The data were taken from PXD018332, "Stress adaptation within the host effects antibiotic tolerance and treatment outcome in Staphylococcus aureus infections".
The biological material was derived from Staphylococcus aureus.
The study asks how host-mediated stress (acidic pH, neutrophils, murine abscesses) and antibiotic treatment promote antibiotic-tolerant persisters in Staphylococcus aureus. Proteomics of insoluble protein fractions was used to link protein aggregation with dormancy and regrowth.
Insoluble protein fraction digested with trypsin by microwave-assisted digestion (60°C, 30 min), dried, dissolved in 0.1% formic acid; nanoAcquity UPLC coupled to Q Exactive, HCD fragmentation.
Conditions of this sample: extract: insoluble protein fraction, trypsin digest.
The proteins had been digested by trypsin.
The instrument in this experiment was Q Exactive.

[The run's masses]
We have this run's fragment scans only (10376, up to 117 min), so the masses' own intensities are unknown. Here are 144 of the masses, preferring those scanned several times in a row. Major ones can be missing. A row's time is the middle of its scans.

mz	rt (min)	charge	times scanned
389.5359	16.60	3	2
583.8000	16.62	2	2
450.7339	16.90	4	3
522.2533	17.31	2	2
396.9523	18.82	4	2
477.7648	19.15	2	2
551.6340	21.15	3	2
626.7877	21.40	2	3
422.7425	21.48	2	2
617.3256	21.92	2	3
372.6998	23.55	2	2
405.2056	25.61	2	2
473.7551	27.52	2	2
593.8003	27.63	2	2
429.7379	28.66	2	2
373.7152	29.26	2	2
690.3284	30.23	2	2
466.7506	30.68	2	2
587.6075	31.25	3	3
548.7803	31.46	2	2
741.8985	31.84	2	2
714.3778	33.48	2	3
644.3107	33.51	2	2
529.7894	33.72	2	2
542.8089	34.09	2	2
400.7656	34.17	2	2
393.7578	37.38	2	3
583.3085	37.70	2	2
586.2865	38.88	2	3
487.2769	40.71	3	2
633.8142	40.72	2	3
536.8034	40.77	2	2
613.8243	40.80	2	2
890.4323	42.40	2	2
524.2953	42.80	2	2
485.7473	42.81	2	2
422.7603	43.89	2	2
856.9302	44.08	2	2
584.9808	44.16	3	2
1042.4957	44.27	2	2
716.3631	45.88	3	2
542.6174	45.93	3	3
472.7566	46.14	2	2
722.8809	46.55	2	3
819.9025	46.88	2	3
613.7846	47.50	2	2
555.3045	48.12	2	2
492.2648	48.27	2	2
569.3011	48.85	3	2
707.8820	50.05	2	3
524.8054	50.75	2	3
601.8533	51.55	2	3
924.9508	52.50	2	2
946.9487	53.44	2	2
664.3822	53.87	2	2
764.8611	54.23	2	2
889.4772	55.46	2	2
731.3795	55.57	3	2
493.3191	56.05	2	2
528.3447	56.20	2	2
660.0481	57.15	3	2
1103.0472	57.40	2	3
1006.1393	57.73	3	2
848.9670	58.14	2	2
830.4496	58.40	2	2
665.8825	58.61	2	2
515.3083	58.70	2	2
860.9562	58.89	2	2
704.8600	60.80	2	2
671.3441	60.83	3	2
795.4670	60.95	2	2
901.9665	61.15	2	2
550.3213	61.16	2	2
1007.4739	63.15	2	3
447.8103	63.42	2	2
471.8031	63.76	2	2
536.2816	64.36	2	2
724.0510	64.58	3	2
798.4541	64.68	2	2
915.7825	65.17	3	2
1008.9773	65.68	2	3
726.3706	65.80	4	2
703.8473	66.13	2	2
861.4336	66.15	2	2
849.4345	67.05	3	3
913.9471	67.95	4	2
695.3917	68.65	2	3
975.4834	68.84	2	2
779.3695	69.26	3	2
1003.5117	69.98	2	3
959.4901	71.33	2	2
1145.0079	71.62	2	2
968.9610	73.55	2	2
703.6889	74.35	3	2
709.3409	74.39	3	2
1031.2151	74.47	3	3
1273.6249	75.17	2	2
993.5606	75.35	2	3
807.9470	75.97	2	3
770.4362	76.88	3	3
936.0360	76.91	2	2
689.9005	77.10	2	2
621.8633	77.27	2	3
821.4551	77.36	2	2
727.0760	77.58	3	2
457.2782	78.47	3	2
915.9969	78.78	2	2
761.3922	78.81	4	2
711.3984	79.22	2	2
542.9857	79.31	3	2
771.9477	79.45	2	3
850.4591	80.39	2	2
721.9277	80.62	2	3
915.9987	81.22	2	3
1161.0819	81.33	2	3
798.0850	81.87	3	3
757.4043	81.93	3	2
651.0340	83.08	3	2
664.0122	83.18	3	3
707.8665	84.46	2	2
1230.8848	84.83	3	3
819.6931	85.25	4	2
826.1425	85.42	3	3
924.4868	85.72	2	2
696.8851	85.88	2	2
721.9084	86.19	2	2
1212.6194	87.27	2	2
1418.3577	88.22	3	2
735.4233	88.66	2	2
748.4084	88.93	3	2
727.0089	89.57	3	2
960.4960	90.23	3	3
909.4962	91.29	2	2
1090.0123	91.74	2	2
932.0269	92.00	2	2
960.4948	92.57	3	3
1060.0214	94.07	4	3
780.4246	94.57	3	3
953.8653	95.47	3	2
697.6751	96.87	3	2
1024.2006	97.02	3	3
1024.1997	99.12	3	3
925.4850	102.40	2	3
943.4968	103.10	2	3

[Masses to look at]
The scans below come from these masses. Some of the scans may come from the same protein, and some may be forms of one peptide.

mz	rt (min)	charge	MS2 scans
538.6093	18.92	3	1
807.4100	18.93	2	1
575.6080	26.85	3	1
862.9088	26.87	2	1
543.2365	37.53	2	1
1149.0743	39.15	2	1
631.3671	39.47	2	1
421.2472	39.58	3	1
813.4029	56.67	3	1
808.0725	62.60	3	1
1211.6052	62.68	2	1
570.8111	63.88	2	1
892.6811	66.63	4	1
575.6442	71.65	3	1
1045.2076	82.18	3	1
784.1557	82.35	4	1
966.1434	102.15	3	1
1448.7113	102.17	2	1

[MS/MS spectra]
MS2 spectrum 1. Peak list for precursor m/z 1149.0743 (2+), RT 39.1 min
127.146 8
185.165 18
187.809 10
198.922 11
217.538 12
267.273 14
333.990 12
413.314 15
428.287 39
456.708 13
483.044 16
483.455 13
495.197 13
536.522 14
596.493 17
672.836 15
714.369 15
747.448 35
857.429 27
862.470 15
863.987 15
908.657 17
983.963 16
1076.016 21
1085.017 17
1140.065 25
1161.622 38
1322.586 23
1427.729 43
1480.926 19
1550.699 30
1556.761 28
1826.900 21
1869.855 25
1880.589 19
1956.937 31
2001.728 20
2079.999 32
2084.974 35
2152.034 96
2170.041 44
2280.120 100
Interpretation: LVEENGVEHEGELDRYPLAK [very high, 99%]
Peak assignments:
185.165  a2+
428.287  y4+
714.369  y12++
747.448  y6+
862.470  y7+
983.963  b17++
1076.016  b19++
1140.065  prec-H2O++
1161.622  y10+
1322.586  b12+
1427.729  y12+
1550.699  b14+
1556.761  y13+
1826.900  y16+
1869.855  b16+
2079.999  b18+
2084.974  y18+

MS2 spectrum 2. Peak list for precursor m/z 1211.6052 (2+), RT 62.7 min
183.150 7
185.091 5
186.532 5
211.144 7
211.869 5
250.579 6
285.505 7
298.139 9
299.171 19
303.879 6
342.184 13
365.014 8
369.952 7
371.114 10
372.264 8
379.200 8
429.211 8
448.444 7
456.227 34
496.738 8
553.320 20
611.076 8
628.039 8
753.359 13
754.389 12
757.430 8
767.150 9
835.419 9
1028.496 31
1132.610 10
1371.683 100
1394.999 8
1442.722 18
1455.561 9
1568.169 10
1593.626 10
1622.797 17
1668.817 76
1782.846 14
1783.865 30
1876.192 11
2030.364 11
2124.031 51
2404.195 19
Interpretation: QAVPLMNPEAPFVGTGMEHVAAR [high, 90%]
Peak assignments:
183.150  internal PL-CO
211.144  internal PL
298.139  internal PEA
299.171  b3+
342.184  internal PLM
379.200  b4-NH3+
456.227  internal PLMN
553.320  y5+
754.389  b7+
1028.496  y10+
1371.683  y13+
1442.722  y14+
1668.817  y16+
1782.846  y17+
2124.031  y20+

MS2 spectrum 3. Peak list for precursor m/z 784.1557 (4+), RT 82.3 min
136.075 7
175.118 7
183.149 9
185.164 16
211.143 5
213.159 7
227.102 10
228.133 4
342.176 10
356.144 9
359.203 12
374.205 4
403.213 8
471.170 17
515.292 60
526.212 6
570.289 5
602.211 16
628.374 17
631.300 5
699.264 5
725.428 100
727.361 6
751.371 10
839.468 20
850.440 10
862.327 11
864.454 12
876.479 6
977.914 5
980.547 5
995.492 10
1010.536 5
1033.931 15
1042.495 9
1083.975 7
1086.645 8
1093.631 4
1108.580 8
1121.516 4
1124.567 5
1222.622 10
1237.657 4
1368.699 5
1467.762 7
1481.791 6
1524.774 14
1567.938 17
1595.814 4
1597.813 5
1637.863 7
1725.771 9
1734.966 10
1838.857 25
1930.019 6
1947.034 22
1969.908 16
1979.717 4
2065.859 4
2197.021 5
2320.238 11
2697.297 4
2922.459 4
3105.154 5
Interpretation: IVPEEDMPYLPDGRPIDIMLNPLGVPSR [high, 90%]
Peak assignments:
136.075  imm(Y)
175.118  y1+
183.149  internal LP-CO
185.164  a2+
211.143  internal LP
213.159  b2+
227.102  internal PE
228.133  internal LN
342.176  y3-NH3+
356.144  internal PEE
359.203  y3+
374.205  internal PYL
471.170  internal PEED
515.292  y5+
570.289  internal PIDIM
602.211  internal PEEDM
628.374  y6+
699.264  internal PEEDMP
725.428  y7+
839.468  y8+
1734.966  y16+
1930.019  y18-NH3+
1947.034  y18+
2320.238  y21+

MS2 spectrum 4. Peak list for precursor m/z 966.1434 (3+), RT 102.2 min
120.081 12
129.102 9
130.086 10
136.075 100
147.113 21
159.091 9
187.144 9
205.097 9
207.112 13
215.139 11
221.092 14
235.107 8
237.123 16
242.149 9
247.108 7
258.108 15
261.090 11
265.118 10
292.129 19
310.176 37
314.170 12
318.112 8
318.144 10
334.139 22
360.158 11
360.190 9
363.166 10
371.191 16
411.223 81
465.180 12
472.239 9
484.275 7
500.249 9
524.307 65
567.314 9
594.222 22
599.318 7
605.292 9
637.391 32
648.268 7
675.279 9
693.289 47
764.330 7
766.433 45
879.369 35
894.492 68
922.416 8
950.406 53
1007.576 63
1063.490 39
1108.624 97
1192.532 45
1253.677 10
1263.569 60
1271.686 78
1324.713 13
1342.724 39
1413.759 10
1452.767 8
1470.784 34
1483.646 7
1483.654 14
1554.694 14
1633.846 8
Interpretation: FGEMEVWALEAYGAAYTLQEILTYK [very high, 99%]
Peak assignments:
120.081  imm(F)
129.102  y1-H2O+
130.086  y1-NH3+
136.075  imm(Y)
147.113  y1+
159.091  imm(W)
187.144  internal TL-CO
205.097  b2+
207.112  internal AY-CO
215.139  internal TL
221.092  internal YG
235.107  internal AY
237.123  internal YT-CO
242.149  internal LQ
247.108  internal YT-H2O
258.108  internal QE
261.090  internal EM
265.118  internal YT
292.129  internal AYG
310.176  y2+
314.170  internal ALE
318.112  internal GEM
334.139  b3+
360.158  internal MEV
363.166  internal AYGA
371.191  internal LQE
411.223  y3+
465.180  b4+
472.239  internal TLQE
484.275  internal LQEI
500.249  internal WALE
524.307  y4+
594.222  b5+
637.391  y5+
675.279  b6-H2O+
693.289  b6+
766.433  y6+
879.369  b7+
894.492  y7+
922.416  a8+
950.406  b8+
1007.576  y8+
1063.490  b9+
1108.624  y9+
1192.532  b10+
1253.677  y10-H2O+
1263.569  b11+
1271.686  y10+
1324.713  y11-H2O+
1342.724  y11+
1413.759  y12+
1452.767  y13-H2O+
1470.784  y13+
1483.654  b13+
1554.694  b14+
1633.846  y14+

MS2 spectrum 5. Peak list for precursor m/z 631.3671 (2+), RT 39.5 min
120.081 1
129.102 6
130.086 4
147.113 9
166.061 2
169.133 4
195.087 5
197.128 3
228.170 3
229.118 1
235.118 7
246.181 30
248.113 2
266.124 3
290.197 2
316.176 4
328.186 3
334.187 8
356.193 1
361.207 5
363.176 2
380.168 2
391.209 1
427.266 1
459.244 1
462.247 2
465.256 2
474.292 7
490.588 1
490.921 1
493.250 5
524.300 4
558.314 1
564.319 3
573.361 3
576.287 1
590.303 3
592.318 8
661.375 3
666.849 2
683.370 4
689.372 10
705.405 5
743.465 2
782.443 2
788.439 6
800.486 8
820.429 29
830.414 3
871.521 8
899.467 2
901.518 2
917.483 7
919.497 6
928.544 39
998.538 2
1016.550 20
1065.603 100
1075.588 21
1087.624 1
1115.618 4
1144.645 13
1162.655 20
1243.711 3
Interpretation: VPHGAGGIVLDVK [very high, 99%]
Peak assignments:
129.102  y1-H2O+
130.086  y1-NH3+
147.113  y1+
169.133  a2+
195.087  internal HG
197.128  b2+
228.170  y2-H2O+
229.118  internal LD
235.118  internal PH
246.181  y2+
266.124  internal HGA
316.176  b3-H2O+
328.186  internal VLD
334.187  b3+
361.207  y3+
363.176  internal PHGA
391.209  b4+
462.247  b5+
474.292  y4+
524.300  y11-H2O++
558.314  b12++
573.361  y5+
576.287  b7+
661.375  a8+
689.372  b8+
743.465  y7+
788.439  b9+
800.486  y8+
871.521  y9+
901.518  b10+
928.544  y10+
998.538  b11-H2O+
1016.550  b11+
1065.603  y11+
1087.624  a12+
1115.618  b12+
1144.645  y12-H2O+
1162.655  y12+

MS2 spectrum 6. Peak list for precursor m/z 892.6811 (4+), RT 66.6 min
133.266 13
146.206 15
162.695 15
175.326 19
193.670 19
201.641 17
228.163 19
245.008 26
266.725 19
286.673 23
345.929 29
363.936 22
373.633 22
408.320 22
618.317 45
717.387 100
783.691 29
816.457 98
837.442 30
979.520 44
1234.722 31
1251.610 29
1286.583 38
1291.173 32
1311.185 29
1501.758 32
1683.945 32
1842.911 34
Interpretation: KVDLDTHAITDQIDYLTADEEDSYVVAQANSK [low, 60%]
Peak assignments:
618.317  y6+
717.387  y7+
816.457  y8+
979.520  y9+
1286.583  b23-NH3++

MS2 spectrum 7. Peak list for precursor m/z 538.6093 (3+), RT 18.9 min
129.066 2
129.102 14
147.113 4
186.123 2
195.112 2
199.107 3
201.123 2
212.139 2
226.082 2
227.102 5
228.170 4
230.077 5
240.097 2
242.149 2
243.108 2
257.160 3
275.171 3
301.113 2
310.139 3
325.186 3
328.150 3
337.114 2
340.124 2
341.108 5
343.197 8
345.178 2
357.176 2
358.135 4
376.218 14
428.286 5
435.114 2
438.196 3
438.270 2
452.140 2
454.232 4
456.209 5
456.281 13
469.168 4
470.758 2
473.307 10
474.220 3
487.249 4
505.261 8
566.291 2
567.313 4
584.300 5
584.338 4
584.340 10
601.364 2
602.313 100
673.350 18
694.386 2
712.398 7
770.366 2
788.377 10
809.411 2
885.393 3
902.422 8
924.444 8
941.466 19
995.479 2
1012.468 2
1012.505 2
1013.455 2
Interpretation: KVDLQQNDAPETQK [very high, 99%]
Peak assignments:
129.102  y1-H2O+
147.113  y1+
199.107  internal PE-CO
227.102  internal PE
228.170  b2+
230.077  internal ND
242.149  internal LQ
243.108  internal QN
257.160  y2-H2O+
275.171  y2+
301.113  internal NDA
310.139  internal PET-H2O
325.186  b3-H2O+
328.150  internal PET
343.197  b3+
357.176  internal DLQ
358.135  internal QND
376.218  y3+
428.286  a4+
438.270  b4-H2O+
456.209  internal PETQ
456.281  b4+
487.249  y4-H2O+
505.261  y4+
567.313  b5-NH3+
584.300  y5-H2O+
584.340  b5+
602.313  y5+
673.350  y6+
694.386  b6-H2O+
712.398  b6+
770.366  y7-H2O+
788.377  y7+
809.411  b7-NH3+
885.393  y8-NH3+
902.422  y8+
924.444  b8-NH3+
941.466  b8+
995.479  b9-NH3+
1012.468  y9-H2O+
1012.505  b9+
1013.455  y9-NH3+

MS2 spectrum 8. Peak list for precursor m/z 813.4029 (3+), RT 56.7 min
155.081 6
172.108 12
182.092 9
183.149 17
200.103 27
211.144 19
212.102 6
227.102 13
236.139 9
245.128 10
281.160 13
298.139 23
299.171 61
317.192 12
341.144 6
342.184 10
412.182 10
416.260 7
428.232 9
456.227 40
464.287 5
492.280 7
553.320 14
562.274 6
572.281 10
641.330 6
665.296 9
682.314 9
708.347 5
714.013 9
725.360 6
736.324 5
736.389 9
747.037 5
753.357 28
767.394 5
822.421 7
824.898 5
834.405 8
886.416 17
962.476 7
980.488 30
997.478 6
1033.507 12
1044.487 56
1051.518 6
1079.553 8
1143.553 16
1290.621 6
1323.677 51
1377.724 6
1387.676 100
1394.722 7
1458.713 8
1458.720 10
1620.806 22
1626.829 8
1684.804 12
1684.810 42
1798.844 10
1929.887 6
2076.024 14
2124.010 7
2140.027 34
Against scan 2, this peptide measures about 15.99 Da heavier. Shared peaks include that scan's b3+ and y5+. Shifted by that mass: scan 2's y10+ to 1044.487, y13+ to 1387.676, y14+ to 1458.713, y16+ to 1684.810, y17+ to 1798.844.
Interpretation: QAVPLMNPEAPFVGTGM[Oxidation]EHVAAR [very high, 99%]
Peak assignments:
172.108  a2+
182.092  b2-H2O+
183.149  internal PL-CO
200.103  b2+
211.144  internal PL
212.102  internal NP
227.102  internal PE
245.128  internal PF
281.160  b3-H2O+
298.139  internal PEA
299.171  b3+
317.192  y3+
341.144  internal NPE
342.184  internal PLM
412.182  internal NPEA
416.260  y4+
456.227  internal PLMN
492.280  b5-NH3+
553.320  y5+
572.281  y11++
641.330  internal PEAPFV
714.013  y20+++
747.037  y21+++
822.421  y8-CH4SO+
886.416  y8+
962.476  b9-H2O+
980.488  b9+
1033.507  b10-H2O+
1044.487  y10+
1051.518  b10+
1079.553  y11-CH4SO+
1143.553  y11+
1290.621  y12+
1323.677  y13-CH4SO+
1387.676  y13+
1394.722  b13+
1458.713  y14+
1620.806  y16-CH4SO+
1684.810  y16+
1798.844  y17+
1929.887  y18+
2076.024  y20-CH4SO+
2140.027  y20+

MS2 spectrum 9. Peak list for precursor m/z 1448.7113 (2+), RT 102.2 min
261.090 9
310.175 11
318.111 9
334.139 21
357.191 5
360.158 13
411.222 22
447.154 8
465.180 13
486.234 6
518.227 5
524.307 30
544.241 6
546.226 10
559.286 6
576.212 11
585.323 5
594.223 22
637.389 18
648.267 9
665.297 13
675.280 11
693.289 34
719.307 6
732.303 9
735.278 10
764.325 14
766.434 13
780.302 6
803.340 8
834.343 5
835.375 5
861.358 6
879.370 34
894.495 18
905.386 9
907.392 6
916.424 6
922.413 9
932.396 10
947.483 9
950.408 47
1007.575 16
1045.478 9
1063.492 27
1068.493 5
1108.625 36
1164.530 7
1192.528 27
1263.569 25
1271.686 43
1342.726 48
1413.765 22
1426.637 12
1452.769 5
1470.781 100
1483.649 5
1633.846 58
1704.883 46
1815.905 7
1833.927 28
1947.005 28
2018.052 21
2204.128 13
Same neutral mass as scan 4, at another charge and at about the same time. Shared peaks include scan 4's y7+, y8+, y9+, y10+, y11+, y12+, y13+ and y14+.
Interpretation: FGEMEVWALEAYGAAYTLQEILTYK [very high, 99%]
Peak assignments:
261.090  internal EM
310.175  y2+
318.111  internal GEM
334.139  b3+
357.191  internal VWA
360.158  internal MEV
411.222  y3+
447.154  internal GEME
465.180  b4+
486.234  internal EVWA
524.307  y4+
576.212  b5-H2O+
594.223  b5+
637.389  y5+
665.297  a6+
675.280  b6-H2O+
693.289  b6+
766.434  y6+
861.358  b7-H2O+
879.370  b7+
894.495  y7+
922.413  a8+
932.396  b8-H2O+
950.408  b8+
1007.575  y8+
1045.478  b9-H2O+
1063.492  b9+
1108.625  y9+
1192.528  b10+
1263.569  b11+
1271.686  y10+
1342.726  y11+
1413.765  y12+
1426.637  b12+
1452.769  y13-H2O+
1470.781  y13+
1483.649  b13+
1633.846  y14+
1704.883  y15+
1815.905  y16-H2O+
1833.927  y16+
1947.005  y17+
2018.052  y18+
2204.128  y19+

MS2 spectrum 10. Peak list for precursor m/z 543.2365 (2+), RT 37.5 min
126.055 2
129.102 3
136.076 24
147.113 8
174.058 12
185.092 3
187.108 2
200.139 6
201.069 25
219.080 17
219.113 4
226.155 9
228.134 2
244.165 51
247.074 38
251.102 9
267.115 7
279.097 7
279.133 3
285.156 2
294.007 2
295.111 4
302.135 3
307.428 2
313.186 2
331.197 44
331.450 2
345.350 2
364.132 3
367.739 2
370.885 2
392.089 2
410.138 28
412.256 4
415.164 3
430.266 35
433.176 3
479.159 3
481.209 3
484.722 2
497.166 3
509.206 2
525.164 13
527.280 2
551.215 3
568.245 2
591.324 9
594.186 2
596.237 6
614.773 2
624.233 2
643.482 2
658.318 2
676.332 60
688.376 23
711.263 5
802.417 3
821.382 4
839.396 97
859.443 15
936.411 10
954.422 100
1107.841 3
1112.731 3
Interpretation: MDYMDVSPK [very high, 99%]
Peak assignments:
129.102  y1-H2O+
136.076  imm(Y)
147.113  y1+
185.092  internal SP
187.108  internal VS
219.080  a2+
226.155  y2-H2O+
244.165  y2+
247.074  b2+
251.102  internal DY-CO
267.115  internal YM-CO
279.097  internal DY
295.111  internal YM
302.135  internal DVS
313.186  y3-H2O+
331.197  y3+
410.138  b3+
412.256  y4-H2O+
430.266  y4+
433.176  internal MDVS
509.206  internal YMDV
525.164  internal DYMD
527.280  y5-H2O+
658.318  y6-H2O+
676.332  y6+
821.382  y7-H2O+
839.396  y7+
936.411  y8-H2O+
954.422  y8+

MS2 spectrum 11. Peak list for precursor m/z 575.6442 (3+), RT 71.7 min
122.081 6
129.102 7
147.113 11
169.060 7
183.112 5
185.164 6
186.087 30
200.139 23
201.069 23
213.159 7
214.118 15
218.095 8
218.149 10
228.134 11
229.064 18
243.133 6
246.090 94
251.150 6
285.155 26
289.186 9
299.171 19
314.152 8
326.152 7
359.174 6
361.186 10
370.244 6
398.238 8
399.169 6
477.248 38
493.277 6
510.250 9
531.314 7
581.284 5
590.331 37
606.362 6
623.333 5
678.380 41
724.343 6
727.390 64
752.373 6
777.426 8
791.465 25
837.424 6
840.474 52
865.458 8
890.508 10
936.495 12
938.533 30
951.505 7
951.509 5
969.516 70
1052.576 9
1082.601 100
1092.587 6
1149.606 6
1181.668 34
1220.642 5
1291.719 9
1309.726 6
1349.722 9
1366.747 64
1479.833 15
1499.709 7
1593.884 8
Interpretation: MNIGQVLELHLGMAAK [very high, 99%]
Peak assignments:
129.102  y1-H2O+
147.113  y1+
185.164  internal VL-CO
186.087  internal GQ
200.139  y2-H2O+
213.159  internal VL
218.095  a2+
218.149  y2+
228.134  internal NI
229.064  b2-NH3+
243.133  internal LE
246.090  b2+
251.150  internal LH
285.155  internal NIG
289.186  y3+
299.171  internal IGQ
359.174  b3+
398.238  internal IGQV
399.169  b4-NH3+
477.248  y5+
493.277  internal LELH
590.331  y6+
727.390  y7+
840.474  y8+
951.509  y9-H2O+
969.516  y9+
1082.601  y10+
1181.668  y11+
1291.719  y12-H2O+
1309.726  y12+
1349.722  y13-NH3+
1366.747  y13+
1479.833  y14+
1593.884  y15+
Probably co-isolated: VNFLFGDIVK, 2+, precursor 576.33. Ions: b2+ 214.118, b3+ 361.186, y5+ 531.314, y6+ 678.380, y7+ 791.465, y8+ 938.533, y9+ 1052.576

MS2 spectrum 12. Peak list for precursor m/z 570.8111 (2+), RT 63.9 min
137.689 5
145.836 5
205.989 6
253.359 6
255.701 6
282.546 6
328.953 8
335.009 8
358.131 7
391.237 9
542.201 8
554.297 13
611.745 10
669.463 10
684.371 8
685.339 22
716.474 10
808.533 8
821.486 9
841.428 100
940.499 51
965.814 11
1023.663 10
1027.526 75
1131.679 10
Interpretation: ISVGVMYMLK [very high, 99%]
Peak assignments:
391.237  y3+
554.297  y4+
685.339  y5+
841.428  y7+
940.499  y8+
1027.526  y9+

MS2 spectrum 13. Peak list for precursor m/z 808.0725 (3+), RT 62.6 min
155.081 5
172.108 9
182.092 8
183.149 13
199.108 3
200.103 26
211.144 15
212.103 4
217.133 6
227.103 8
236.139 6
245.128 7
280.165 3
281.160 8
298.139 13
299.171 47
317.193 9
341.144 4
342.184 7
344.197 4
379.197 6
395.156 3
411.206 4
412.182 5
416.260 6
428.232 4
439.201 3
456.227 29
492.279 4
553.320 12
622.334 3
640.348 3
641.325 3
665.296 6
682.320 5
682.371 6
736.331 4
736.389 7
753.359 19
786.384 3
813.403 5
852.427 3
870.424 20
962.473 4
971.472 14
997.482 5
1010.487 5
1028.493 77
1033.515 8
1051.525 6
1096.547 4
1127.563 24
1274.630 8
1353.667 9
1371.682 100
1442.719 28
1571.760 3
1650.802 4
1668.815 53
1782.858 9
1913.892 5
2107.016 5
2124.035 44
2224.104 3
Same neutral mass as scan 2, in a different charge state and at about the same time. Recurring here: that scan's b3+, y5+, y10+, y13+, y14+, y16+, y17+ and y20+.
Interpretation: QAVPLMNPEAPFVGTGMEHVAAR [very high, 99%]
Peak assignments:
172.108  a2+
182.092  b2-H2O+
183.149  internal PL-CO
199.108  internal PE-CO
200.103  b2+
211.144  internal PL
212.103  internal NP
217.133  internal PF-CO
227.103  internal PE
245.128  internal PF
281.160  b3-H2O+
298.139  internal PEA
299.171  b3+
317.193  y3+
341.144  internal NPE
342.184  internal PLM
344.197  internal PFV
379.197  b4-NH3+
412.182  internal NPEA
416.260  y4+
456.227  internal PLMN
492.279  b5-NH3+
553.320  y5+
622.334  b6-H2O+
640.348  b6+
641.325  internal PEAPFV
682.320  internal PLMNPE
786.384  y15++
813.403  y7+
870.424  y8+
962.473  b9-H2O+
971.472  y9+
1010.487  y10-H2O+
1028.493  y10+
1033.515  b10-H2O+
1051.525  b10+
1127.563  y11+
1274.630  y12+
1353.667  y13-H2O+
1371.682  y13+
1442.719  y14+
1571.760  y15+
1650.802  y16-H2O+
1668.815  y16+
1782.858  y17+
1913.892  y18+
2107.016  y20-NH3+
2124.035  y20+

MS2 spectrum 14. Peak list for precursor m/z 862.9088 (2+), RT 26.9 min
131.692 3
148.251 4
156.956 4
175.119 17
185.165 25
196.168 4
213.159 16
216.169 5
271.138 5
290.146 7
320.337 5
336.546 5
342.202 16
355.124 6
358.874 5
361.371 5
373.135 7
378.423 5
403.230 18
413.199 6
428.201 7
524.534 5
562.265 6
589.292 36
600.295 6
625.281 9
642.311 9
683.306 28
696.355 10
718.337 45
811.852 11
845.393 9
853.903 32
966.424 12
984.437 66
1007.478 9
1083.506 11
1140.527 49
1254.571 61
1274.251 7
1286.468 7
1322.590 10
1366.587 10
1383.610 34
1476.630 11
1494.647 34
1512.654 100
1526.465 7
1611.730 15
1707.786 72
Compared with scan 1, this peptide measures about 572.33 Da lighter. The peaks in common include that scan's b12+. Shifted by that mass, divided by the ion's charge: scan 1's y6+ to 175.119 (y1+ here), y7+ to 290.146 (y2+ here), y10+ to 589.292 (y5+ here), y12++ to 428.201 (y7++ here), y13+ to 984.437 (y8+ here).
Interpretation: LVEENGVEHEGELDR [very high, 99%]
Peak assignments:
175.119  y1+
185.165  a2+
213.159  b2+
271.138  internal NGV
290.146  y2+
342.202  b3+
355.124  internal EEN-H2O
373.135  internal EEN
403.230  y3+
428.201  y7++
589.292  y5+
625.281  b6-NH3+
642.311  b6+
683.306  y12-H2O++
718.337  y6+
853.903  prec-H2O++
966.424  y8-H2O+
984.437  y8+
1007.478  b9+
1083.506  y9+
1140.527  y10+
1254.571  y11+
1322.590  b12+
1366.587  y12-NH3+
1383.610  y12+
1494.647  y13-H2O+
1512.654  y13+
1611.730  y14+

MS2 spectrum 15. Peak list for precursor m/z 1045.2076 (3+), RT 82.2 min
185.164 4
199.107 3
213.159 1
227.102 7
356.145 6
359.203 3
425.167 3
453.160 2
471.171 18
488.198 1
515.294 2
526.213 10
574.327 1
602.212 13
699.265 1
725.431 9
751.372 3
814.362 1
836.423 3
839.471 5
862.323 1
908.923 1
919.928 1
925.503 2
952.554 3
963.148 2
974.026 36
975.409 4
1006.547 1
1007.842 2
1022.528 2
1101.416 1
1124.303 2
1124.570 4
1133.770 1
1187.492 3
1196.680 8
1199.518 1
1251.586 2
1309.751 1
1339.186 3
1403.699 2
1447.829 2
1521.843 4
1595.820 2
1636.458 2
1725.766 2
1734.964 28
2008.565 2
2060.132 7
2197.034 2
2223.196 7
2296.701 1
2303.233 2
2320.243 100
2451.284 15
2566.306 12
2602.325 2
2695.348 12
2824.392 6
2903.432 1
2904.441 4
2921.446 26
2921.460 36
The same neutral mass as scan 3, at another charge and at about the same time. Shared peaks include that scan's b2+, y3+, y5+, y7+, y8+, y16+ and y21+.
Interpretation: IVPEEDMPYLPDGRPIDIMLNPLGVPSR [very high, 99%]
Peak assignments:
185.164  a2+
199.107  internal PE-CO
213.159  b2+
227.102  internal PE
356.145  internal PEE
359.203  y3+
471.171  internal PEED
515.294  y5+
602.212  internal PEEDM
699.265  internal PEEDMP
725.431  y7+
814.362  b7+
839.471  y8+
925.503  y17++
952.554  y9+
974.026  y18++
1196.680  y11+
1339.186  y24-H2O++
1403.699  y25-H2O++
1521.843  y14+
1734.964  y16+
2060.132  y19+
2223.196  y20+
2303.233  y21-NH3+
2320.243  y21+
2451.284  y22+
2566.306  y23+
2695.348  y24+
2824.392  y25+
2903.432  y26-H2O+
2904.441  y26-NH3+
2921.460  y26+

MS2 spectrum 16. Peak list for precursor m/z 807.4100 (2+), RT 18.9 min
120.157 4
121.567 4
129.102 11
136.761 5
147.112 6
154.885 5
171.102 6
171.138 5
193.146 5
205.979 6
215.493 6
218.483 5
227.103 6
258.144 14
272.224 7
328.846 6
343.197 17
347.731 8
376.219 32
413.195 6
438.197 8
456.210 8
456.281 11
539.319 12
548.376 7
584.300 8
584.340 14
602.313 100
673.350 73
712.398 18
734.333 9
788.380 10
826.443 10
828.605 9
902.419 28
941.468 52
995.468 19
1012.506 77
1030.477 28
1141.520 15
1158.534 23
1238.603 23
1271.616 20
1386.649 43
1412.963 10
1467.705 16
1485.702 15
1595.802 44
Same neutral mass as scan 7, at another charge and at about the same time. Recurring here: that scan's b8+, b9+, y1+, y3+, y5+, y6+, y7+ and y8+.
Interpretation: KVDLQQNDAPETQK [very high, 99%]
Peak assignments:
129.102  y1-H2O+
147.112  y1+
227.103  internal PE
258.144  y2-NH3+
343.197  b3+
376.219  y3+
456.210  internal PETQ
456.281  b4+
584.300  y5-H2O+
584.340  b5+
602.313  y5+
673.350  y6+
712.398  b6+
788.380  y7+
826.443  b7+
902.419  y8+
941.468  b8+
1012.506  b9+
1030.477  y9+
1141.520  y10-NH3+
1158.534  y10+
1238.603  b11+
1271.616  y11+
1386.649  y12+
1467.705  b13+

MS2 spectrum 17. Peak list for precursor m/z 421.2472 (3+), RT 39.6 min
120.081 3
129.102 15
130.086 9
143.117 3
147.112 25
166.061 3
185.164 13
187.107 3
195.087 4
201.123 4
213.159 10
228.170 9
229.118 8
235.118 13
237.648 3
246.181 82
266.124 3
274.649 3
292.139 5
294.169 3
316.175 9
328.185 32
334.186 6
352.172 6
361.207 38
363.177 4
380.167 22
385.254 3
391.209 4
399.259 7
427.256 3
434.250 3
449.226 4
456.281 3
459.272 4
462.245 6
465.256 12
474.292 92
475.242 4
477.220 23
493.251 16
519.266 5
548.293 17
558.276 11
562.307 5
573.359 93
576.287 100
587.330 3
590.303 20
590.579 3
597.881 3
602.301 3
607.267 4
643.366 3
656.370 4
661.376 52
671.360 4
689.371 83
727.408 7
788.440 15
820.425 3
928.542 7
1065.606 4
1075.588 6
Same neutral mass as scan 5, in a different charge state and at about the same time. Recurring here: that scan's b9+, y1+, y2+, y3+, y4+, y5+, y10+ and y11+.
Interpretation: VPHGAGGIVLDVK [very high, 99%]
Peak assignments:
129.102  y1-H2O+
130.086  y1-NH3+
147.112  y1+
185.164  internal IV-CO
195.087  internal HG
201.123  internal LD-CO
213.159  internal IV
228.170  y2-H2O+
229.118  internal LD
235.118  internal PH
237.648  y4++
246.181  y2+
266.124  internal HGA
292.139  internal PHG
316.175  b3-H2O+
328.185  internal VLD
334.186  b3+
361.207  y3+
363.177  internal PHGA
391.209  b4+
427.256  y9-H2O++
434.250  a5+
456.281  y4-H2O+
462.245  b5+
474.292  y4+
477.220  internal PHGAGG
519.266  b6+
548.293  a7+
558.276  b7-H2O+
573.359  y5+
576.287  b7+
661.376  a8+
671.360  b8-H2O+
689.371  b8+
788.440  b9+
928.542  y10+
1065.606  y11+

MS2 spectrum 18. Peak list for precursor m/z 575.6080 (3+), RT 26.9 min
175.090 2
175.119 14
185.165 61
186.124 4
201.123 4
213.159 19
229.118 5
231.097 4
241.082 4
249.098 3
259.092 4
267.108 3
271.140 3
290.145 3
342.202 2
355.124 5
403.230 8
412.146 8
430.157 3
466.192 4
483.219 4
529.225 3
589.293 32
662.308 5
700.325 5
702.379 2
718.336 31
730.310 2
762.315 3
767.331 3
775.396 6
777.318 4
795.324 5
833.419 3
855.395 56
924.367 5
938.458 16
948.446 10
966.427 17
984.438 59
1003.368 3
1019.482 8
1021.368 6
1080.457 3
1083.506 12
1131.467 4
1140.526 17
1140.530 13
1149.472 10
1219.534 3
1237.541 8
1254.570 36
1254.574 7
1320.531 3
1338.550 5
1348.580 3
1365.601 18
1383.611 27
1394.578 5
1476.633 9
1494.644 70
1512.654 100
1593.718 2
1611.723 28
The same neutral mass as scan 14, in a different charge state and at about the same time. Shared peaks include scan 14's y6+, y8+, y9+, y10+, y11+, y12+, y13+ and y14+.
Interpretation: LVEENGVEHEGELDR [very high, 99%]
Peak assignments:
175.119  y1+
185.165  a2+
201.123  internal VE-CO
213.159  b2+
229.118  internal VE
231.097  internal EE-CO
241.082  internal EE-H2O
249.098  internal EH-H2O
259.092  internal EE
267.108  internal EH
271.140  internal NGV
290.145  y2+
342.202  b3+
403.230  y3+
430.157  internal EENG
589.293  y5+
700.325  y6-H2O+
718.336  y6+
767.331  b14-NH3++
855.395  y7+
966.427  y8-H2O+
984.438  y8+
1083.506  y9+
1140.530  y10+
1237.541  y11-NH3+
1254.570  y11+
1365.601  y12-H2O+
1383.611  y12+
1494.644  y13-H2O+
1512.654  y13+
1593.718  y14-H2O+
1611.723  y14+
Probably co-isolated: MADMNNEVVK, 2+, precursor 575.77. Ions: y6+ 702.379, y7+ 833.419, y8+ 948.446, y9+ 1019.482

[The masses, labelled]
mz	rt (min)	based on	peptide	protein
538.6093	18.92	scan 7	KVDLQQNDAPETQK	rpoB
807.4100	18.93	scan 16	KVDLQQNDAPETQK	rpoB
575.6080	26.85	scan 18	LVEENGVEHEGELDR	rpoB
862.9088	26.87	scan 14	LVEENGVEHEGELDR	rpoB
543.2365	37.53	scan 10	MDYMDVSPK	rpoB
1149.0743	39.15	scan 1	LVEENGVEHEGELDRYPLAK	rpoB
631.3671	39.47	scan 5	VPHGAGGIVLDVK	rpoB
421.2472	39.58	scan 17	VPHGAGGIVLDVK	rpoB
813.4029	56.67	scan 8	QAVPLMNPEAPFVGTGM[Oxidation]EHVAAR	rpoB
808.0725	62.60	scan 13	QAVPLMNPEAPFVGTGMEHVAAR	rpoB
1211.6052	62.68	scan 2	QAVPLMNPEAPFVGTGMEHVAAR	rpoB
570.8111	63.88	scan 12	ISVGVMYMLK	rpoB
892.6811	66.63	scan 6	KVDLDTHAITDQIDYLTADEEDSYVVAQANSK (uncertain)	rpoB, if the peptide is right
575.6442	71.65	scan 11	MNIGQVLELHLGMAAK	rpoB
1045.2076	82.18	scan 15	IVPEEDMPYLPDGRPIDIMLNPLGVPSR	rpoB
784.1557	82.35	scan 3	IVPEEDMPYLPDGRPIDIMLNPLGVPSR	rpoB
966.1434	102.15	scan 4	FGEMEVWALEAYGAAYTLQEILTYK	rpoB
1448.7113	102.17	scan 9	FGEMEVWALEAYGAAYTLQEILTYK	rpoB

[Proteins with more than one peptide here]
- Scans 1, 2, 3, 4, 5, 7, 8, 9, 10, 11, 12, 13, 14, 15, 16, 17 and 18: 10 peptides of DNA-directed RNA polymerase subunit beta (rpoB, P60278). These scans cover residues 607-615, 645-667, 694-713, 878-890, 938-981, 1030-1039, 1075-1099 and 1166-1179 of its 1183 residues. Scan 6 may belong here too.